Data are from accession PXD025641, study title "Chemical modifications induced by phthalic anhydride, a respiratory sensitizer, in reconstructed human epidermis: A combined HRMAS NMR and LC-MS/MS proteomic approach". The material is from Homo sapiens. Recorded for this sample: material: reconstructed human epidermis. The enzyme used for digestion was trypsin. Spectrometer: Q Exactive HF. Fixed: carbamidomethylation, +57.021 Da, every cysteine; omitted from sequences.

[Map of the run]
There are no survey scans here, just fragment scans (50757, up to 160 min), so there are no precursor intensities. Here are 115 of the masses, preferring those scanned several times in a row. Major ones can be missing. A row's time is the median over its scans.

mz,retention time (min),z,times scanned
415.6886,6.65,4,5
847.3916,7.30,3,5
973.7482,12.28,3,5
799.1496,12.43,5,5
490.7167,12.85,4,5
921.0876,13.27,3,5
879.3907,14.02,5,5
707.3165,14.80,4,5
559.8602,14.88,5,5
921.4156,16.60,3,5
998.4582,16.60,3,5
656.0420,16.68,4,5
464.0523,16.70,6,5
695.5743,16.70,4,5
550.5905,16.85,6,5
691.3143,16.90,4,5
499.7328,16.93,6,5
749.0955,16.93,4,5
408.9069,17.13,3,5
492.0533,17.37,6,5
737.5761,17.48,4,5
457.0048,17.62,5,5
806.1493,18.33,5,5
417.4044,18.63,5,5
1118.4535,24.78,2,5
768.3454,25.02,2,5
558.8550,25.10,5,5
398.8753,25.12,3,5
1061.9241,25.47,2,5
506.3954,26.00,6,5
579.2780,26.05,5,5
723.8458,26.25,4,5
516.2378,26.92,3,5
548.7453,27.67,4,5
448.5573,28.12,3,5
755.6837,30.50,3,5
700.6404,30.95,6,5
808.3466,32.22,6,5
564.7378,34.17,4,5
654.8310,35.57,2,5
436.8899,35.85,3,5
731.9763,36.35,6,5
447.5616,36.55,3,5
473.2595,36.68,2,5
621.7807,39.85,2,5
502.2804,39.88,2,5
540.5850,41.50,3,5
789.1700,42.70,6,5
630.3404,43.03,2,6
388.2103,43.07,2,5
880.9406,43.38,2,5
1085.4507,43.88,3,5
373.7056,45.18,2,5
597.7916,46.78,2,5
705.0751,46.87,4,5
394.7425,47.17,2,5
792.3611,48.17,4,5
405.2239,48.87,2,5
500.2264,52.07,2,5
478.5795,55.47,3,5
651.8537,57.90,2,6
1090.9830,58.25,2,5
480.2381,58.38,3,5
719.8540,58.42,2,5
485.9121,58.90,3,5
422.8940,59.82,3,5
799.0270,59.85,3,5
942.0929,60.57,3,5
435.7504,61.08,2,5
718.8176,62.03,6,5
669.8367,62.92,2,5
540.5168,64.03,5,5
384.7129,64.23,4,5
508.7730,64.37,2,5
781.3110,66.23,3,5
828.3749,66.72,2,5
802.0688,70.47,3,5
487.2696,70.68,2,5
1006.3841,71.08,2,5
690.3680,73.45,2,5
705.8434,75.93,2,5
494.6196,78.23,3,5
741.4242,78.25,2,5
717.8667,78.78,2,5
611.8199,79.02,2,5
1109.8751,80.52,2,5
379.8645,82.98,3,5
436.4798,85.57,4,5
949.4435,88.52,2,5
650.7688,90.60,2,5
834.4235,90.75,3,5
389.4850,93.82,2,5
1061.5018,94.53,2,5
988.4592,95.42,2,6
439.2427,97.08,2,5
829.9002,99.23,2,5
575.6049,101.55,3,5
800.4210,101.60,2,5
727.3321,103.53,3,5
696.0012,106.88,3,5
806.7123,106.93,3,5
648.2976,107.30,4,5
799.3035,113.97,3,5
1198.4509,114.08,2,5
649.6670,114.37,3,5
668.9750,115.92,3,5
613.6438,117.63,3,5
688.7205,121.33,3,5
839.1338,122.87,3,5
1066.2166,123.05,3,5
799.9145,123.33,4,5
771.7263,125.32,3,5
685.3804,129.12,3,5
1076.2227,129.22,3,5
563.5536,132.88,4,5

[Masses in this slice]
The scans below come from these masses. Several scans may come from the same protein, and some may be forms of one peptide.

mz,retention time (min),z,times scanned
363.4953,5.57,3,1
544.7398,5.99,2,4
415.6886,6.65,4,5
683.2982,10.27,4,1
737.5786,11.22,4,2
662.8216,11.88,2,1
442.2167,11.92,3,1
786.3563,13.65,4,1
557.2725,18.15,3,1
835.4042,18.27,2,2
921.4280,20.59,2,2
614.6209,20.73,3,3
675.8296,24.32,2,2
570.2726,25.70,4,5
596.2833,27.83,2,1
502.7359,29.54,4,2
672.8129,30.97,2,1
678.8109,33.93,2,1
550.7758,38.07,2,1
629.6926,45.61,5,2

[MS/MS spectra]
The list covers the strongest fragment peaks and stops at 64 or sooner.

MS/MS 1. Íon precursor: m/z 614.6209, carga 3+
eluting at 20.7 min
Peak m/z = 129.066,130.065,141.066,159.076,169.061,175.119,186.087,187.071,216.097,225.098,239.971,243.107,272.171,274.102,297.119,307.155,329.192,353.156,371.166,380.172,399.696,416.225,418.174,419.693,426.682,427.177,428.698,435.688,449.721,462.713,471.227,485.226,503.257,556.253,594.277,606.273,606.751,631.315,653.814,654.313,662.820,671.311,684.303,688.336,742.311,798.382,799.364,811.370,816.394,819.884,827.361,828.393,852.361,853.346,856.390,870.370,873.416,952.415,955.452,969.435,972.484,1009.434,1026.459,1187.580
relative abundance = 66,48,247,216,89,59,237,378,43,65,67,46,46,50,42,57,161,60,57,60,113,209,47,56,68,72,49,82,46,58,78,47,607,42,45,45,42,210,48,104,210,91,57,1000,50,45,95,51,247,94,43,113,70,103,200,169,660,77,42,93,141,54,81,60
Ranked matches:
  ADSSR[+0.9840]HSQVGQGQSSGPR (high, 90%)
Interpreted peaks:
y1: 175.119
y2: 272.171
y3: 329.192
y4: 416.225
y5: 503.257
y6: 631.315
y7: 688.336
y8: 816.394
y9: 873.416
y10: 972.484
y12: 1187.580
y13^2+: 662.820
y16^2+: 828.393
b2: 187.071
b3: 274.102
b7: 742.311
b8: 870.370
b8^2+: 435.688
b9: 969.435
b9^2+: 485.226
b10: 1026.459
b12^2+: 606.273
y6-H2O^2+: 307.155
y7-NH3: 671.311
y8-H2O: 798.382
y8-NH3: 799.364
y8-H2O^2+: 399.696
y9-NH3: 856.390
y9-NH3^2+: 428.698
y10-NH3: 955.452
y13-H2O^2+: 653.814
y13-NH3^2+: 654.313
y16-NH3^2+: 819.884
b2-H2O: 169.061
b8-H2O: 852.361
b8-NH3: 853.346
b8-H2O^2+: 426.682
b8-NH3^2+: 427.177
b9-NH3: 952.415
b10-NH3: 1009.434
a2: 159.076
int(GQ): 186.087
int(SQ): 216.097
int(HS): 225.098
int(GQG): 243.107
int(HSQ): 353.156
int(GQGQ): 371.166

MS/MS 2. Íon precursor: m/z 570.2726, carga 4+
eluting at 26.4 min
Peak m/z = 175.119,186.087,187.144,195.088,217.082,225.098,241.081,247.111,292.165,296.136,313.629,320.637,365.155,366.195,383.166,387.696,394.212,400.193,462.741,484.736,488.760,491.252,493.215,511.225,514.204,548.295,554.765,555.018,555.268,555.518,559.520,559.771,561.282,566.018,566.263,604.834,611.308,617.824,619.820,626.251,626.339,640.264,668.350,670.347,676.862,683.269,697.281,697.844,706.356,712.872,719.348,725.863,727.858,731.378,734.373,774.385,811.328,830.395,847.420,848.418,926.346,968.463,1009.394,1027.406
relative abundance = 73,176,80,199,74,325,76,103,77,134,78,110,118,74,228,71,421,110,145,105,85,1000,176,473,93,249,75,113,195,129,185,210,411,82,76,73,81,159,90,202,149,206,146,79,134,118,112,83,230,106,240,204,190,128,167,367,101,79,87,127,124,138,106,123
Ranked matches:
  HSASQEGQDTIRGHPGSSR[+0.9840]GGR (very low, 25%)
Interpreted peaks:
y1: 175.119
y8: 774.385
y8^2+: 387.696
y10: 968.463
y10^2+: 484.736
b2: 225.098
b3: 296.136
b4: 383.166
b5: 511.225
b6: 640.264
b6^2+: 320.637
b4-H2O: 365.155
b5-H2O: 493.215
b5-H2O^2+: 247.111
precursor-NH3^4+: 566.018
precursor-NH3^4+ iso1: 566.263

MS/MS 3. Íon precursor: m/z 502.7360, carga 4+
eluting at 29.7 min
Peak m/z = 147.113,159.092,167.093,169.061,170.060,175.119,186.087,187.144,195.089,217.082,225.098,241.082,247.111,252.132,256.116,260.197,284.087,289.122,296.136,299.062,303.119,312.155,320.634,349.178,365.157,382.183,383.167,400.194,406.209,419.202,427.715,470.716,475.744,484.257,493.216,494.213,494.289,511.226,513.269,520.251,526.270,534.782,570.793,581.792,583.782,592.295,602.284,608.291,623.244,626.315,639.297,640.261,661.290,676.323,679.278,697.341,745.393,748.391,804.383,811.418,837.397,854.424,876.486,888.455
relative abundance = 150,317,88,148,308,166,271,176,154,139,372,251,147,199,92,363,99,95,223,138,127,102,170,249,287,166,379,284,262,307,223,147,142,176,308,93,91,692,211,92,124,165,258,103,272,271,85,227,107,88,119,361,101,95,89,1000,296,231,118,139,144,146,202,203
Ranked matches:
  HSASQEGQDTIR[+0.9840]GHPGSSR (high, 90%)
Interpreted peaks:
y1: 175.119
y4: 406.209
y5^2+: 252.132
y7: 697.341
y8: 854.424
y8^2+: 427.715
y9^2+: 484.257
y10^2+: 534.782
y11^2+: 592.295
b2: 225.098
b3: 296.136
b4: 383.167
b5: 511.226
b5^2+: 256.116
b6^2+: 320.634
y8-NH3: 837.397
y8-NH3^2+: 419.202
y9-NH3^2+: 475.744
y10-NH3^2+: 526.270
y11-NH3^2+: 583.782
y13-NH3^2+: 676.323
y15-H2O^2+: 804.383
b4-H2O: 365.157
b5-H2O: 493.216
b5-H2O^2+: 247.111
b6-NH3: 623.244
b7-H2O: 679.278
int(GH-CO): 167.093
int(GQ): 186.087
int(GH): 195.089
int(DT): 217.082

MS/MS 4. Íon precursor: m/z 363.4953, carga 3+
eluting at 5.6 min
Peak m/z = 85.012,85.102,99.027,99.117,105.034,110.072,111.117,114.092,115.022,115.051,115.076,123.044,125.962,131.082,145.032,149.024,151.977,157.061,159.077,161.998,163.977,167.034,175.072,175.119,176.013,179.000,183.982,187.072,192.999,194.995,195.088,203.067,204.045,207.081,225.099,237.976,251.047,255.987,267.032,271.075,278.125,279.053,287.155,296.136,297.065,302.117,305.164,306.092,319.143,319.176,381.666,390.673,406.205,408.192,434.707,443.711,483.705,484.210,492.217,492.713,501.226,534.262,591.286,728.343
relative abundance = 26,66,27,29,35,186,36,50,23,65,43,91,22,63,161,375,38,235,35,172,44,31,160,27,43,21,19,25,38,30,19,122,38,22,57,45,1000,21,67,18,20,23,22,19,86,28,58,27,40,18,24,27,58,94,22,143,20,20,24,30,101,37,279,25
Ranked matches:
  SDASHGQSGSR (very high, 99%)
Interpreted peaks:
y1: 175.119
y3: 319.176
y4: 406.205
y5: 534.262
y6: 591.286
y7: 728.343
y8^2+: 408.192
y9^2+: 443.711
y10^2+: 501.226
b2: 203.067
y9-H2O^2+: 434.707
y10-H2O^2+: 492.217
y10-NH3^2+: 492.713
a2: 175.072
int(ASH-H2O): 278.125
int(ASH): 296.136
immonium H: 110.072

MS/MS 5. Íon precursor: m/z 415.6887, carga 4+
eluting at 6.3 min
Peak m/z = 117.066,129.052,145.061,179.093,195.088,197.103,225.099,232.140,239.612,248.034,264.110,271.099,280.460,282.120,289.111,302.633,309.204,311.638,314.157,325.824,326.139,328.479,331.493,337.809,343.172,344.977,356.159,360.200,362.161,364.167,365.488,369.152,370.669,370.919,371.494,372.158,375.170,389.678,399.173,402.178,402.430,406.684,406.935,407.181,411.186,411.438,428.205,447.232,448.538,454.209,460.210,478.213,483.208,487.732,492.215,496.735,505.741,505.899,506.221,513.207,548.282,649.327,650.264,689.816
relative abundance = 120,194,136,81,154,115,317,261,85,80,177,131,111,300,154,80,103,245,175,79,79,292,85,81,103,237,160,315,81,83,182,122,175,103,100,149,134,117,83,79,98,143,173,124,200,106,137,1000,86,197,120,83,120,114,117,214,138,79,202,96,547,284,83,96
Ranked matches:
  SGHSGSHHSHTTSQGR (very high, 99%)
Interpreted peaks:
y2: 232.140
y3: 360.200
y4: 447.232
y5: 548.282
y6: 649.327
y9^2+: 505.741
y13^2+: 689.816
y13^3+: 460.210
y14^3+: 505.899
b2: 145.061
b3: 282.120
b4: 369.152
b6: 513.207
b7: 650.264
b10^3+: 337.809
b11^3+: 371.494
y3-NH3: 343.172
y8-H2O^2+: 428.205
y9-H2O^2+: 496.735
b3-H2O: 264.110
a2: 117.066
precursor-H2O^4+: 411.186
int(GH): 195.088
int(HS-CO): 197.103
int(HS): 225.099
precursor-H2O^4+ iso1: 411.438

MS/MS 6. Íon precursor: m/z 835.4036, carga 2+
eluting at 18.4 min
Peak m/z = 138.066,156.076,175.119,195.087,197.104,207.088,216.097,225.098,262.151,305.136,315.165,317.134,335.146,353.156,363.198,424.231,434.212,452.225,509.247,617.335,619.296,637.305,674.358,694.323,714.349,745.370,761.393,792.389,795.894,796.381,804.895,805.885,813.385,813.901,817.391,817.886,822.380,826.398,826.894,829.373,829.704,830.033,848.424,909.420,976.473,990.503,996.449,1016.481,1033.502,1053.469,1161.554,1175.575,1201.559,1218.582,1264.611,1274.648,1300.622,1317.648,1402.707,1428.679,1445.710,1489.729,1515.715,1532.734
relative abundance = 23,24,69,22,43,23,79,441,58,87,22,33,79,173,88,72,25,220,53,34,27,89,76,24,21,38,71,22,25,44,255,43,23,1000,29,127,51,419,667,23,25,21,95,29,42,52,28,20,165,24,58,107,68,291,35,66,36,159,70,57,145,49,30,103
Ranked matches:
  HSQVGQGQSSGPR[+0.9840]TSR (high, 90%)
Interpreted peaks:
y1: 175.119
y2: 262.151
y3: 363.198
y5: 617.335
y6: 674.358
y7: 761.393
y8: 848.424
y9: 976.473
y10: 1033.502
y11: 1161.554
y12: 1218.582
y13: 1317.648
y14: 1445.710
y15: 1532.734
b2: 225.098
b3: 353.156
b4: 452.225
b5: 509.247
b6: 637.305
b7: 694.323
b8: 822.380
b9: 909.420
b10: 996.449
b11: 1053.469
y10-NH3: 1016.481
y12-NH3: 1201.559
y13-NH3: 1300.622
y14-NH3: 1428.679
y14-H2O^2+: 714.349
y15-NH3: 1515.715
b2-H2O: 207.088
b3-H2O: 335.146
b4-H2O: 434.212
b6-H2O: 619.296
a2: 197.104
a4: 424.231
precursor-H2O^2+: 826.398
precursor-NH3^2+: 826.894
int(SQ): 216.097
int(SQV): 315.165

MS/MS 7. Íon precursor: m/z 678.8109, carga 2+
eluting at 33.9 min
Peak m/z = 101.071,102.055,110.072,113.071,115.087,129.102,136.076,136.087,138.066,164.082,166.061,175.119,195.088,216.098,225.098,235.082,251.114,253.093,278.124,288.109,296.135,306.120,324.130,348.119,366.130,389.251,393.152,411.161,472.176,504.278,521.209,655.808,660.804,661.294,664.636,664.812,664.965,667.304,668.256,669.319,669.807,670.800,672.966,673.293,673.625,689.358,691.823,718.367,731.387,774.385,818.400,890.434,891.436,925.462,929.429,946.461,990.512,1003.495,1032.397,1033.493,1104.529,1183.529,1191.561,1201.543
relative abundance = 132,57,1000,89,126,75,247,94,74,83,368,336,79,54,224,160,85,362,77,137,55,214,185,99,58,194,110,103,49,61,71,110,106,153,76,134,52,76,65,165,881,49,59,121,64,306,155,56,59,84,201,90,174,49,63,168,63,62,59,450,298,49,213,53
Ranked matches:
  [+27.9949]-HSASQEGQDTIR (high, 90%)
Interpreted peaks:
y1: 175.119
y3: 389.251
y4: 504.278
y6: 689.358
y7: 818.400
y8: 946.461
y9: 1033.493
y10: 1104.529
y11: 1191.561
b1: 166.061
b2: 253.093
b3: 324.130
b4: 411.161
y8-NH3: 929.429
b2-H2O: 235.082
b3-H2O: 306.120
b4-H2O: 393.152
b5-H2O: 521.209
a1: 138.066
a2: 225.098
a3: 296.135
precursor-H2O^2+: 669.807
int(SQ): 216.098
immonium Q: 101.071
immonium E: 102.055
immonium H: 110.072

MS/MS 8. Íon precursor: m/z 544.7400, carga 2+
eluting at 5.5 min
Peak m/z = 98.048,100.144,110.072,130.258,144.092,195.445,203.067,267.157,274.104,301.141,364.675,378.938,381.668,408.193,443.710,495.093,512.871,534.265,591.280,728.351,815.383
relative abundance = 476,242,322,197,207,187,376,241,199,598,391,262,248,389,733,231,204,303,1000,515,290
The same neutral mass as scan 4, at another charge and at about the same time. Shared peaks include scan 4's b2, y5, y6, y7, y8^2+ and y9^2+.
Ranked matches:
  SDASHGQSGSR (very high, 99%)
Interpreted peaks:
y5: 534.265
y6: 591.280
y7: 728.351
y7^2+: 364.675
y8: 815.383
y8^2+: 408.193
y9^2+: 443.710
b2: 203.067
b3: 274.104
immonium H: 110.072

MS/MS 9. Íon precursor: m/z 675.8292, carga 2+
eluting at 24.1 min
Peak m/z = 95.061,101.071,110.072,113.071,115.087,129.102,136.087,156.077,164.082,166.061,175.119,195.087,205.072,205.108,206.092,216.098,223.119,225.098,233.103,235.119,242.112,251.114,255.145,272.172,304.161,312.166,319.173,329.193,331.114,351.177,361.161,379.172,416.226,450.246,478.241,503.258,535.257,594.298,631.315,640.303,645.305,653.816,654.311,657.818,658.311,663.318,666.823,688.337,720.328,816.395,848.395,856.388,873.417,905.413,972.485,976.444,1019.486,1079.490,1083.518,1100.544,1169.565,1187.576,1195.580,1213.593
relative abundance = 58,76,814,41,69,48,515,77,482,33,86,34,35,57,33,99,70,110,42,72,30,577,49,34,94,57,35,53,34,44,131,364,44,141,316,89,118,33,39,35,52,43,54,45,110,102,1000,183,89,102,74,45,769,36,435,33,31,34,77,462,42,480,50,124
Relative to scan 1, this peptide measures about 491.20 Da lighter. Shared peaks include scan 1's y4, y5, y6, y7, y8, y9, y10 and y12. Shifted by that mass: scan 1's b7 to 251.114 (b2 here), b8 to 379.172 (b3 here), b9 to 478.241 (b4 here), b10 to 535.257 (b5 here).
Ranked matches:
  [+26.0157]-HSQVGQGQSSGPR (moderate, 80%)
Interpreted peaks:
y1: 175.119
y2: 272.172
y3: 329.193
y4: 416.226
y5: 503.258
y6: 631.315
y7: 688.337
y8: 816.395
y9: 873.417
y10: 972.485
y11: 1100.544
y12: 1187.576
b1: 164.082
b2: 251.114
b3: 379.172
b4: 478.241
b5: 535.257
b6: 663.318
b8: 848.395
b11: 1079.490
y2-NH3: 255.145
y3-NH3: 312.166
y9-NH3: 856.388
y11-NH3: 1083.518
y12-H2O: 1169.565
b2-H2O: 233.103
b3-H2O: 361.161
b6-H2O: 645.305
a1: 136.087
a2: 223.119
a3: 351.177
a4: 450.246
precursor-H2O^2+: 666.823
int(SQ): 216.098
int(SGP): 242.112
immonium Q: 101.071
immonium H: 110.072

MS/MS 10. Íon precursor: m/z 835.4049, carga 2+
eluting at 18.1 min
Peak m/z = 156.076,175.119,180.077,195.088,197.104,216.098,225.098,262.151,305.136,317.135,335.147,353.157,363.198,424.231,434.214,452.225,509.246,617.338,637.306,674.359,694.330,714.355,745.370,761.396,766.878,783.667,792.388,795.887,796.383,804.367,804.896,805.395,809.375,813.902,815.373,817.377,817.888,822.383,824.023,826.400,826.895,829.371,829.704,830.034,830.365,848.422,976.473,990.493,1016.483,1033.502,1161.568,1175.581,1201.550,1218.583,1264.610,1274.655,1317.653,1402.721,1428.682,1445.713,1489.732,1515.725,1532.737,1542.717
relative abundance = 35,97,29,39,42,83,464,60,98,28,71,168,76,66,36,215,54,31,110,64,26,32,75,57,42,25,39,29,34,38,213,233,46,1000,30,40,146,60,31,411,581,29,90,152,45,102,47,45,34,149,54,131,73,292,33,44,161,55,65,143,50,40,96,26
The same precursor as scan 6 and at about the same time. The peaks in common include that scan's y8, y9, y10, y11, y12, y13, y14 and y15.
Ranked matches:
  HSQVGQGQSSGPR[+0.9840]TSR (high, 90%)
Interpreted peaks:
y1: 175.119
y2: 262.151
y3: 363.198
y5: 617.338
y6: 674.359
y7: 761.396
y8: 848.422
y9: 976.473
y10: 1033.502
y11: 1161.568
y12: 1218.583
y13: 1317.653
y14: 1445.713
y15: 1532.737
y15^2+: 766.878
b2: 225.098
b3: 353.157
b4: 452.225
b5: 509.246
b6: 637.306
b7: 694.330
b8: 822.383
y10-NH3: 1016.483
y12-NH3: 1201.550
y14-NH3: 1428.682
y14-H2O^2+: 714.355
y15-NH3: 1515.725
b3-H2O: 335.147
b4-H2O: 434.214
a2: 197.104
a4: 424.231
precursor-H2O^2+: 826.400
precursor-NH3^2+: 826.895
int(SQ): 216.098

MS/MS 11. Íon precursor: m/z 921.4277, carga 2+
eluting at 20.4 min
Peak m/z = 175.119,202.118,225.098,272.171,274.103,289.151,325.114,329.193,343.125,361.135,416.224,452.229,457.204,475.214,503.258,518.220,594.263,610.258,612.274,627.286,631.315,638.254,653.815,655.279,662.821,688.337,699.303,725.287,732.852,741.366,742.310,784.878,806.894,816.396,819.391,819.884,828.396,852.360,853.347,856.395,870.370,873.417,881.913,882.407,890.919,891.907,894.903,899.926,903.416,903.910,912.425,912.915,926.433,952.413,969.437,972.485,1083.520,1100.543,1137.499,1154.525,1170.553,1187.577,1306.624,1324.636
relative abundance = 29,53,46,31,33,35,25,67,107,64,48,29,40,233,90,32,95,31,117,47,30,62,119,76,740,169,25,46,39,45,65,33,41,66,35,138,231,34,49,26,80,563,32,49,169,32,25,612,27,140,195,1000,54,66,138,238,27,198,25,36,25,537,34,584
The same neutral mass as scan 1, in a different charge state and at about the same time. Recurring here: scan 1's y6, y7, y8, y9, y10, y12, y13^2+ and y16^2+.
Ranked matches:
  ADSSR[+0.9840]HSQVGQGQSSGPR (high, 90%)
Interpreted peaks:
y1: 175.119
y2: 272.171
y3: 329.193
y4: 416.224
y5: 503.258
y6: 631.315
y7: 688.337
y8: 816.396
y9: 873.417
y10: 972.485
y11: 1100.543
y12: 1187.577
y13: 1324.636
y13^2+: 662.821
y14^2+: 741.366
y15^2+: 784.878
y16^2+: 828.396
b3: 274.103
b4: 361.135
b5: 518.220
b6: 655.279
b7: 742.310
b8: 870.370
b9: 969.437
b11: 1154.525
y9-NH3: 856.395
y11-NH3: 1083.520
y12-NH3: 1170.553
y13-H2O: 1306.624
y13-H2O^2+: 653.815
y14-NH3^2+: 732.852
y16-H2O^2+: 819.391
y16-NH3^2+: 819.884
b4-H2O: 343.125
b6-NH3: 638.254
b7-NH3: 725.287
b8-H2O: 852.360
b8-NH3: 853.347
b9-NH3: 952.413
b11-NH3: 1137.499
a6: 627.286
precursor-H2O^2+: 912.425
precursor-NH3^2+: 912.915
int(HS): 225.098
int(HSQV): 452.229

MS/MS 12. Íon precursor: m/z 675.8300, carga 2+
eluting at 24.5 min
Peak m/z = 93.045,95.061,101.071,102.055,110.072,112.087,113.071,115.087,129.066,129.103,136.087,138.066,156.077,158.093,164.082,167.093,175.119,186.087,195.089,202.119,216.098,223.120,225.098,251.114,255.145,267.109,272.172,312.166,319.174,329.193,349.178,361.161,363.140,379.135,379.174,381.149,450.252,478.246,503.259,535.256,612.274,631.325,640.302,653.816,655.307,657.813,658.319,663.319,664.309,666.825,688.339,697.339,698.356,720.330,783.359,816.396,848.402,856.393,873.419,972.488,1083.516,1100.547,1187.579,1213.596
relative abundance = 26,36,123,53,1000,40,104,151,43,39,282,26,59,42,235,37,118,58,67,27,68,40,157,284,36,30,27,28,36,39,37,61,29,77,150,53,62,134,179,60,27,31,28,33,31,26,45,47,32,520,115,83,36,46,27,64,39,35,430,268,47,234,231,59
Relative to scan 11, the neutral mass is about 491.20 Da lighter. The peaks in common include that scan's y3, y5, y7, y8, y9, y10, y11 and y12. Moved by the same mass: scan 11's b6 to 164.082 (b1 here), b7 to 251.114 (b2 here), b8 to 379.174 (b3 here), b9 to 478.246 (b4 here), b11 to 663.319 (b6 here).
Ranked matches:
  [+26.0157]-HSQVGQGQSSGPR (high, 85%)
Interpreted peaks:
y1: 175.119
y2: 272.172
y3: 329.193
y5: 503.259
y7: 688.339
y8: 816.396
y9: 873.419
y10: 972.488
y11: 1100.547
y12: 1187.579
b1: 164.082
b2: 251.114
b3: 379.174
b4: 478.246
b6: 663.319
b8: 848.402
y1-NH3: 158.093
y2-NH3: 255.145
y3-NH3: 312.166
y9-NH3: 856.393
y11-NH3: 1083.516
b3-H2O: 361.161
a1: 136.087
a2: 223.120
precursor-H2O^2+: 666.825
int(GQ): 186.087
int(SQ): 216.098
immonium Q: 101.071
immonium H: 110.072
immonium R-NH3: 112.087

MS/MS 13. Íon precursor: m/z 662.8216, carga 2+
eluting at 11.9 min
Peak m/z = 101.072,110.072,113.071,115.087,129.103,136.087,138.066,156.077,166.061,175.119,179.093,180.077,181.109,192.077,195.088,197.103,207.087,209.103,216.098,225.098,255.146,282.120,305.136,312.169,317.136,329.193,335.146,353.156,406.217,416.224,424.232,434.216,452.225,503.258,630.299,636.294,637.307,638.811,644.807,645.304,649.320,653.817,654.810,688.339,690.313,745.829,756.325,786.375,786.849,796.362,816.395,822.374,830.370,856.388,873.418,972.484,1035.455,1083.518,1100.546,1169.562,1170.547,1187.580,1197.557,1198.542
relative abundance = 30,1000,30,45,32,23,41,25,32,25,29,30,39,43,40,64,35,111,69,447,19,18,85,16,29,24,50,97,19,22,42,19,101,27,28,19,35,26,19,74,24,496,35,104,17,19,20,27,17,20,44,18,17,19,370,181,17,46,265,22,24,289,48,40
Against scan 12, this peptide measures about 26.02 Da lighter. Shared peaks include scan 12's y3, y5, y7, y8, y9, y10, y11 and y12. Shifted by that mass: that scan's b2 to 225.098, b3 to 353.156, b4 to 452.225, b6 to 637.307.
Ranked matches:
  HSQVGQGQSSGPR (very high, 99%)
Interpreted peaks:
y1: 175.119
y3: 329.193
y4: 416.224
y5: 503.258
y7: 688.339
y8: 816.395
y9: 873.418
y10: 972.484
y11: 1100.546
y12: 1187.580
b2: 225.098
b3: 353.156
b4: 452.225
b6: 637.307
y2-NH3: 255.146
y3-NH3: 312.169
y9-NH3: 856.388
y11-NH3: 1083.518
y12-H2O: 1169.562
y12-NH3: 1170.547
b2-H2O: 207.087
b3-H2O: 335.146
b4-H2O: 434.216
b11-H2O: 1035.455
a2: 197.103
a4: 424.232
precursor-H2O^2+: 653.817
int(SQ): 216.098
immonium Q: 101.072
immonium H: 110.072

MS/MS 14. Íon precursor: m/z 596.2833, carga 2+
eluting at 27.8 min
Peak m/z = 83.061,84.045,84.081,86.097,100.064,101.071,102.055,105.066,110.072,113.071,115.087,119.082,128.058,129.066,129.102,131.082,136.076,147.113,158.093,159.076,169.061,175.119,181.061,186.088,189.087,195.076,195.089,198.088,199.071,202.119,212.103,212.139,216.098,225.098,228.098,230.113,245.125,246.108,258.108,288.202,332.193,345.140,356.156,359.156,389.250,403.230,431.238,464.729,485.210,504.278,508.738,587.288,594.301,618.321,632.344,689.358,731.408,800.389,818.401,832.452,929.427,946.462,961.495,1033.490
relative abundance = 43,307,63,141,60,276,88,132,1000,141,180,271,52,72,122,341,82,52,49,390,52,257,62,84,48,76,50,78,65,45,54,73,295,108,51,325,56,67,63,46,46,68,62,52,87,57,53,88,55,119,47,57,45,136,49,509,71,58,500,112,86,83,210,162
Compared with scan 7, this peptide measures about 165.06 Da lighter. Shared peaks include scan 7's y1, y3, y4, y6, y7, y8 and y9. Moved by the same mass: scan 7's b3 to 159.076 (b2 here), b4 to 246.108 (b3 here).
Ranked matches:
  SASQEGQDTIR (very high, 99%)
Interpreted peaks:
y1: 175.119
y2: 288.202
y3: 389.250
y4: 504.278
y5: 632.344
y6: 689.358
y7: 818.401
y8: 946.462
y9: 1033.490
b2: 159.076
b3: 246.108
y1-NH3: 158.093
y7-H2O: 800.389
y8-NH3: 929.427
y8-H2O^2+: 464.729
y9-NH3^2+: 508.738
b3-H2O: 228.098
b4-H2O: 356.156
a2: 131.082
int(SQE): 345.140
immonium E-H2O: 84.045
immonium L/I: 86.097
immonium Q: 101.071
immonium E: 102.055

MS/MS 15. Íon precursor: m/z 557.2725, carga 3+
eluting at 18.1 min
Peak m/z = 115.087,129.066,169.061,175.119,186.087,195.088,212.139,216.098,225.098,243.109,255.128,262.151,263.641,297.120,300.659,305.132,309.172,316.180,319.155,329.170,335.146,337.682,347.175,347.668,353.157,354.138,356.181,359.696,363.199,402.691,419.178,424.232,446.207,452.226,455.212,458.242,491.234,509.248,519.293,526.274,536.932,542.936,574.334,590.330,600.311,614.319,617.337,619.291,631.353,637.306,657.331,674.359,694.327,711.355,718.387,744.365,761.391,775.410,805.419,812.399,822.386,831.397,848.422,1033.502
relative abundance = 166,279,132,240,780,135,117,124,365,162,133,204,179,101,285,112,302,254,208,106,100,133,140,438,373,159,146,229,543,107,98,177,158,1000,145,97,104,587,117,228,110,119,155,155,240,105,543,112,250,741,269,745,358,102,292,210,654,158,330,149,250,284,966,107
Same neutral mass as scan 10, at another charge and at about the same time. The peaks in common include that scan's y1, y2, y3, y5, y6, y7, y8 and y10.
Ranked matches:
  HSQVGQGQSSGPR[+0.9840]TSR (high, 90%)
Interpreted peaks:
y1: 175.119
y2: 262.151
y3: 363.199
y5: 617.337
y5^2+: 309.172
y6: 674.359
y6^2+: 337.682
y7: 761.391
y8: 848.422
y10: 1033.502
b2: 225.098
b3: 353.157
b4: 452.226
b5: 509.248
b5^2+: 255.128
b6: 637.306
b6^2+: 319.155
b7: 694.327
b7^2+: 347.668
b8: 822.386
b9^2+: 455.212
y5-NH3: 600.311
y5-NH3^2+: 300.659
y6-NH3: 657.331
y6-NH3^2+: 329.170
y7-NH3: 744.365
y8-NH3: 831.397
b3-H2O: 335.146
b5-H2O: 491.234
b6-H2O: 619.291
b8-H2O^2+: 402.691
b9-H2O^2+: 446.207
a4: 424.232
int(GQ): 186.087
int(SQ): 216.098
int(GQG): 243.109

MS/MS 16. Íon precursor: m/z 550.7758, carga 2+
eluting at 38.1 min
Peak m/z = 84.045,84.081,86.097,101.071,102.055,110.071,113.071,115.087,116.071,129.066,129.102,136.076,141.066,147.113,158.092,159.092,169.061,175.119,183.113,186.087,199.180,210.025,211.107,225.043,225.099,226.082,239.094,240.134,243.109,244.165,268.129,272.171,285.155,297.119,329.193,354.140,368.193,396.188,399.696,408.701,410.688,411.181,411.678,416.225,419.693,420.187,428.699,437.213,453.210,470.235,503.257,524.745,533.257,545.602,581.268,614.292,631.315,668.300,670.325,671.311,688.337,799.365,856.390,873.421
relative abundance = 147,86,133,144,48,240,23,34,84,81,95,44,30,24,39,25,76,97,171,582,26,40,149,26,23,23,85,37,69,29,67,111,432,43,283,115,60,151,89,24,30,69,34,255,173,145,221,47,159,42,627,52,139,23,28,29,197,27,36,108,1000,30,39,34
Relative to scan 13, this peptide measures about 224.09 Da lighter. Shared peaks include scan 13's y1, y3, y4, y5, y7 and y9.
Ranked matches:
  QVGQGQSSGPR (very high, 99%)
Interpreted peaks:
y1: 175.119
y2: 272.171
y3: 329.193
y4: 416.225
y5: 503.257
y6: 631.315
y7: 688.337
y8^2+: 408.701
y9: 873.421
y9^2+: 437.213
b3: 285.155
b5: 470.235
y1-NH3: 158.092
y6-NH3: 614.292
y7-H2O: 670.325
y7-NH3: 671.311
y8-NH3: 799.365
y8-H2O^2+: 399.696
y9-NH3: 856.390
y9-NH3^2+: 428.699
b2-NH3: 211.107
b3-NH3: 268.129
b4-NH3: 396.188
b5-NH3: 453.210
b6-NH3: 581.268
b7-NH3: 668.300
a1: 101.071
int(GQ): 186.087
int(GQG): 243.109
immonium Q-NH3: 84.045

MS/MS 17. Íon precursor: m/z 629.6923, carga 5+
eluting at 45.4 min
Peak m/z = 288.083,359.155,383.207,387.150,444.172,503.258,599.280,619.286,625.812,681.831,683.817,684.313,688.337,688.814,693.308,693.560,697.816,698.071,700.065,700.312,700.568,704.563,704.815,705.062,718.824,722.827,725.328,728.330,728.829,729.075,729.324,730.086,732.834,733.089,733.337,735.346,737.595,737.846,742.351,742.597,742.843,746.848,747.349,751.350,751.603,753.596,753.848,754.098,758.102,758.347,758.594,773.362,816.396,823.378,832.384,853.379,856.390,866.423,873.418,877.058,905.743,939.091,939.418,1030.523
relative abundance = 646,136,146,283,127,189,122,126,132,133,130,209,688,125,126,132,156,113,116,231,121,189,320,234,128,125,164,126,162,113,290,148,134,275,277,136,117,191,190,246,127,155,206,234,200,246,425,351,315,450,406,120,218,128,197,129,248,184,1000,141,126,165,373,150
Ranked matches:
  HSGSRHHEASSQADSSRHSQVGQGQSSGPR selected as M+3 (low, 50%)
Interpreted peaks:
y5: 503.258
y7: 688.337
y8: 816.396
y9: 873.418
y9-NH3: 856.390

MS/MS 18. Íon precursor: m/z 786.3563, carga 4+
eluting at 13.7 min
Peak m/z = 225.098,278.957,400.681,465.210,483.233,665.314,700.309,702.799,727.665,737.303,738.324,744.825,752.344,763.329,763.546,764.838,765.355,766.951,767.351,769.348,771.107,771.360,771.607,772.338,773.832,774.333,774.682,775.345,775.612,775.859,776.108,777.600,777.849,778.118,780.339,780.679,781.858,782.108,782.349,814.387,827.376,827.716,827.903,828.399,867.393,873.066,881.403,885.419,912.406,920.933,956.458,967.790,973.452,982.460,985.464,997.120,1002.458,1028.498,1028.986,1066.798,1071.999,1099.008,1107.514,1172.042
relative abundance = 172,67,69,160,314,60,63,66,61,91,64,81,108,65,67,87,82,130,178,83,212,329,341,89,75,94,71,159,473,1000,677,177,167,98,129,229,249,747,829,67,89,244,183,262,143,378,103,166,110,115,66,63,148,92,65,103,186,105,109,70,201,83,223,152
Ranked matches: no confident match

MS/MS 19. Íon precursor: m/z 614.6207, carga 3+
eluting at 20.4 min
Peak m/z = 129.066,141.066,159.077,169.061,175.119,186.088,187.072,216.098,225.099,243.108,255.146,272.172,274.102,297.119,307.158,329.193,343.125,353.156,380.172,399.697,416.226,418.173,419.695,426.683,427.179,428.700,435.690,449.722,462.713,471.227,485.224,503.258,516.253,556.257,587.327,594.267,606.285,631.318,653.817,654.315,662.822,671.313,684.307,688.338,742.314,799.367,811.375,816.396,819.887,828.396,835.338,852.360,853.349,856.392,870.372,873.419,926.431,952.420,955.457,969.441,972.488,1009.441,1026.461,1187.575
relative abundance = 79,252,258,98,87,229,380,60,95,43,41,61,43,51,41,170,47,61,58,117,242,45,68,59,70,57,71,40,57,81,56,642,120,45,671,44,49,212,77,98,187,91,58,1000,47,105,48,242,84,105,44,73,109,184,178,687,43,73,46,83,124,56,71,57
The same neutral mass as scan 11, in a different charge state and at about the same time. Shared peaks include that scan's y6, y7, y8, y9, y10, y12, y13^2+ and y16^2+.
Ranked matches:
  ADSSR[+0.9840]HSQVGQGQSSGPR (high, 90%)
Interpreted peaks:
y1: 175.119
y2: 272.172
y3: 329.193
y4: 416.226
y5: 503.258
y6: 631.318
y7: 688.338
y8: 816.396
y9: 873.419
y10: 972.488
y12: 1187.575
y13^2+: 662.822
y16^2+: 828.396
b2: 187.072
b3: 274.102
b7: 742.314
b8: 870.372
b8^2+: 435.690
b9: 969.441
b9^2+: 485.224
b10: 1026.461
y2-NH3: 255.146
y6-H2O^2+: 307.158
y7-NH3: 671.313
y8-NH3: 799.367
y8-H2O^2+: 399.697
y9-NH3: 856.392
y9-NH3^2+: 428.700
y10-NH3: 955.457
y13-H2O^2+: 653.817
y13-NH3^2+: 654.315
y16-NH3^2+: 819.887
b2-H2O: 169.061
b4-H2O: 343.125
b8-H2O: 852.360
b8-NH3: 853.349
b8-H2O^2+: 426.683
b8-NH3^2+: 427.179
b9-NH3: 952.420
b10-NH3: 1009.441
a2: 159.077
int(GQ): 186.088
int(SQ): 216.098
int(HS): 225.099
int(GQG): 243.108
int(HSQ): 353.156

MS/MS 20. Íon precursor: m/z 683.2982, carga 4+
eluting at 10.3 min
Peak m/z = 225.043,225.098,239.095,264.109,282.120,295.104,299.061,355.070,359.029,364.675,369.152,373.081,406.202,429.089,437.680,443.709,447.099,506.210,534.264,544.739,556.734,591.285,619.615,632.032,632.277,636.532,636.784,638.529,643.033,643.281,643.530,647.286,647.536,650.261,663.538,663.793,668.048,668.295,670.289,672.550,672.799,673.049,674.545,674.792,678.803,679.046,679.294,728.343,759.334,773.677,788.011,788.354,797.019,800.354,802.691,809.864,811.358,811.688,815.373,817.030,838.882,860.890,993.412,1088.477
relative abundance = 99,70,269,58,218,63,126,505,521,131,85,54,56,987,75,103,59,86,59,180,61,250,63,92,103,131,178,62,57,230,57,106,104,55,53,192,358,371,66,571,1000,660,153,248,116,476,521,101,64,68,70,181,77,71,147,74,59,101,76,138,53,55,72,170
Compared with scan 5, this peptide measures about 1070.44 Da heavier. The peaks in common include that scan's b3, b4 and b7. Shifted by that mass, divided by the ion's charge: that scan's y13^3+ to 817.030 (y24^3+ here).
Ranked matches:
  SGHSGSHHSHTTSQGR[+0.9840]SDASHGQSGSR (high, 90%)
  SGHSGSHHSHTTSQ[+0.9840]GRSDASHGQSGSR (very low, 5%)
The peaks do not settle the modification site.
Interpreted peaks (top candidate):
y4: 406.202
y5: 534.264
y6: 591.285
y7: 728.343
y7^2+: 364.675
y8: 815.373
y9^2+: 443.709
y11: 1088.477
y11^2+: 544.739
y15^2+: 759.334
y16^2+: 809.864
y18^3+: 619.615
y23^3+: 788.011
y24^3+: 817.030
y25^4+: 647.286
b3: 282.120
b4: 369.152
b7: 650.261
b9^2+: 437.680
b10^2+: 506.210
b11^2+: 556.734
y13-NH3^2+: 643.281
b3-H2O: 264.109
b10-H2O: 993.412
precursor-H2O^4+: 678.803
precursor-NH3^4+: 679.046
y25^4+ iso1: 647.536
precursor-NH3^4+ iso1: 679.294

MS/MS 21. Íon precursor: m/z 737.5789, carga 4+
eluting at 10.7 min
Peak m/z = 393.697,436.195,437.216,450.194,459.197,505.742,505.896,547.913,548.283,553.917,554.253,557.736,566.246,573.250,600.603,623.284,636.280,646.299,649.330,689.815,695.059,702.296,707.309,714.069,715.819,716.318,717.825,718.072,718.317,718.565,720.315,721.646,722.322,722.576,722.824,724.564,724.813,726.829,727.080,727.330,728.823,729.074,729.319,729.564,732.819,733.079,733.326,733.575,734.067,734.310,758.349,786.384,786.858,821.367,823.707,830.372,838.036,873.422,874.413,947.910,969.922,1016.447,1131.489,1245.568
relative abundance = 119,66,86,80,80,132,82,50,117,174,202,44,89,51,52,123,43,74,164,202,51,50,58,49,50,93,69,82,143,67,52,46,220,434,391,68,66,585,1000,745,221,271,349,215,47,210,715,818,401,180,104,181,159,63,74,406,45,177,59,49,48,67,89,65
Ranked matches:
  QGSYHEQSVDRSGHSGSHHSHTTSQGR selected as M+1 (low, 55%)
  QGSHYEQSVDRSGHSGSHHSHTTSQGR selected as M+1 (very low, 30%)
More than one peptide fits the precursor and some of the fragments.
Interpreted peaks (top candidate):
y5: 548.283
y6: 649.330
y7: 786.384
y7^2+: 393.697
y8: 873.422
y8^2+: 437.216
y9^2+: 505.742
y12^2+: 646.299
y13^2+: 689.815
y14^2+: 758.349
y14^3+: 505.896
y15^2+: 786.858
y16^2+: 830.372
y16^3+: 553.917
b5: 573.250
b6: 702.296
b8^2+: 459.197
b9: 1016.447
b10: 1131.489
b10^2+: 566.246
b13^2+: 716.318
b17^3+: 600.603
y16-H2O^2+: 821.367
b8-H2O^2+: 450.194
b10-NH3^2+: 557.736
b13-H2O^2+: 707.309
precursor-H2O^4+: 732.819
precursor-NH3^4+: 733.079
y16^3+ iso1: 554.253
precursor-NH3^4+ iso1: 733.326
precursor-NH3^4+ iso2: 733.575

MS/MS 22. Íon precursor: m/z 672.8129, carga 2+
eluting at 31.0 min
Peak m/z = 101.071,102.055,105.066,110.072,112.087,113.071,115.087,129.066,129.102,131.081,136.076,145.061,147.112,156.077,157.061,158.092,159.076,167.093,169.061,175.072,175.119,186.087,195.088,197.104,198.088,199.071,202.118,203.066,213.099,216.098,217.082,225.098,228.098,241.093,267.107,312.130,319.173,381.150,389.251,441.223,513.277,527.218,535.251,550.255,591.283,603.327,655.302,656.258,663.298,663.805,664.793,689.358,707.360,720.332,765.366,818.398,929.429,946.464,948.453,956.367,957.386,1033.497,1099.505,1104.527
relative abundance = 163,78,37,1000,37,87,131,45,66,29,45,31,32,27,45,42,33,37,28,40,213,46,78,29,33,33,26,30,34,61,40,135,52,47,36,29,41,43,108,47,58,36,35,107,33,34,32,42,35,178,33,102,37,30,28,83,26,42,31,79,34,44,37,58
Against scan 7, this peptide measures about 12.00 Da lighter. Recurring here: scan 7's y1, y3, y6, y7, y8, y9 and y10. Moved by the same mass: that scan's b2 to 241.093, b3 to 312.130.
Ranked matches:
  H[+15.9949]SASQEGQDTIR (moderate, 70%)
Interpreted peaks:
y1: 175.119
y3: 389.251
y6: 689.358
y7: 818.398
y8: 946.464
y9: 1033.497
y10: 1104.527
b2: 241.093
b3: 312.130
b5: 527.218
b6: 656.258
b9: 956.367
y1-NH3: 158.092
y8-NH3: 929.429
b4-H2O: 381.150
a2: 213.099
precursor-H2O^2+: 663.805
int(SA-CO): 131.081
int(SA): 159.076
int(GQ): 186.087
int(SQ-H2O): 198.088
int(DT-H2O): 199.071
int(SQ): 216.098
int(DT): 217.082
immonium Q: 101.071
immonium E: 102.055
immonium H: 110.072
immonium R-NH3: 112.087

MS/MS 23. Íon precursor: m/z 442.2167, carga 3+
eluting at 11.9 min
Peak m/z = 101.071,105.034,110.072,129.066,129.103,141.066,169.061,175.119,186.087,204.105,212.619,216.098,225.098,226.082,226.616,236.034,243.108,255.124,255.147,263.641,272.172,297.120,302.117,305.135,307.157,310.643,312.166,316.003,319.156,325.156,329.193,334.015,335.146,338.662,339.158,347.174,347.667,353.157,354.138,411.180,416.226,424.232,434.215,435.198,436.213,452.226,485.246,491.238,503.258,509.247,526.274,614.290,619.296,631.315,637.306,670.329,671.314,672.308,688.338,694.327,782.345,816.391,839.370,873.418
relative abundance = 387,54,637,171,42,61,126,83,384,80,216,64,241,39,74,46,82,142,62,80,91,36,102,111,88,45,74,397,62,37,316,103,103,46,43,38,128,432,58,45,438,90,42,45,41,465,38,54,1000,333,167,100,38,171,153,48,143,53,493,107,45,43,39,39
The same neutral mass as scan 13, in a different charge state and at about the same time. Recurring here: scan 13's b6, y1, y3, y4, y5, y7, y8 and y9.
Ranked matches:
  HSQVGQGQSSGPR (very high, 99%)
Interpreted peaks:
y1: 175.119
y2: 272.172
y3: 329.193
y4: 416.226
y5: 503.258
y6: 631.315
y7: 688.338
y8: 816.391
y9: 873.418
b2: 225.098
b3: 353.157
b4: 452.226
b4^2+: 226.616
b5: 509.247
b5^2+: 255.124
b6: 637.306
b6^2+: 319.156
b7: 694.327
b7^2+: 347.667
y2-NH3: 255.147
y3-NH3: 312.166
y5-H2O: 485.246
y6-NH3: 614.290
y6-H2O^2+: 307.157
y7-H2O: 670.329
y7-NH3: 671.314
b3-H2O: 335.146
b4-H2O: 434.215
b4-NH3: 435.198
b5-H2O: 491.238
b6-H2O: 619.296
b6-NH3^2+: 310.643
b7-H2O^2+: 338.662
a4: 424.232
precursor-H2O^3+: 436.213
int(GQ): 186.087
int(SQ): 216.098
int(GQG): 243.108
immonium Q: 101.071
immonium H: 110.072

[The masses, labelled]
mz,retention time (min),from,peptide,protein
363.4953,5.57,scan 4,SDASHGQSGSR,FLG
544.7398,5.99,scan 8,SDASHGQSGSR,FLG
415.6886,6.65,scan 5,SGHSGSHHSHTTSQGR,FLG
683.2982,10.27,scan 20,SGHSGSHHSHTTSQGR[+0.9840]SDASHGQSGSR (site uncertain),FLG
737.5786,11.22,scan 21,QGSYHEQSVDRSGHSGSHHSHTTSQGR selected as M+1 (uncertain),-
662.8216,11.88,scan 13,HSQVGQGQSSGPR,FLG
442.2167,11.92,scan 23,HSQVGQGQSSGPR,FLG
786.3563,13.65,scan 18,unlabelled,-
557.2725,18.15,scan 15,HSQVGQGQSSGPR[+0.9840]TSR,FLG
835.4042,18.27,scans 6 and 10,HSQVGQGQSSGPR[+0.9840]TSR,FLG
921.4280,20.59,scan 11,ADSSR[+0.9840]HSQVGQGQSSGPR,FLG
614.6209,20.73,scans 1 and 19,ADSSR[+0.9840]HSQVGQGQSSGPR,FLG
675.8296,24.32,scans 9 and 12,[+26.0157]-HSQVGQGQSSGPR,FLG
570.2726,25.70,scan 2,HSASQEGQDTIRGHPGSSR[+0.9840]GGR (only a guess),"FLG, if the peptide is right"
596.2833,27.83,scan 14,SASQEGQDTIR,FLG
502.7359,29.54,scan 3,HSASQEGQDTIR[+0.9840]GHPGSSR,FLG
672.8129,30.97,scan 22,H[+15.9949]SASQEGQDTIR (uncertain),"FLG, if the peptide is right"
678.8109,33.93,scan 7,[+27.9949]-HSASQEGQDTIR,FLG
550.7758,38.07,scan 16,QVGQGQSSGPR,FLG
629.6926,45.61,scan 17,HSGSRHHEASSQADSSRHSQVGQGQSSGPR selected as M+3 (uncertain),"FLG, if the peptide is right"

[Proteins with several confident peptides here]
- Scans 1, 3, 4, 5, 6, 7, 8, 10, 11, 12, 13, 14, 15, 16, 19, 20 and 23: 10 peptides of Filaggrin (FLG, P20930). These scans cover residues 506-524, 539-565 and 595-615 of its 4061 residues. Scans 2, 9, 17 and 22 may belong here too.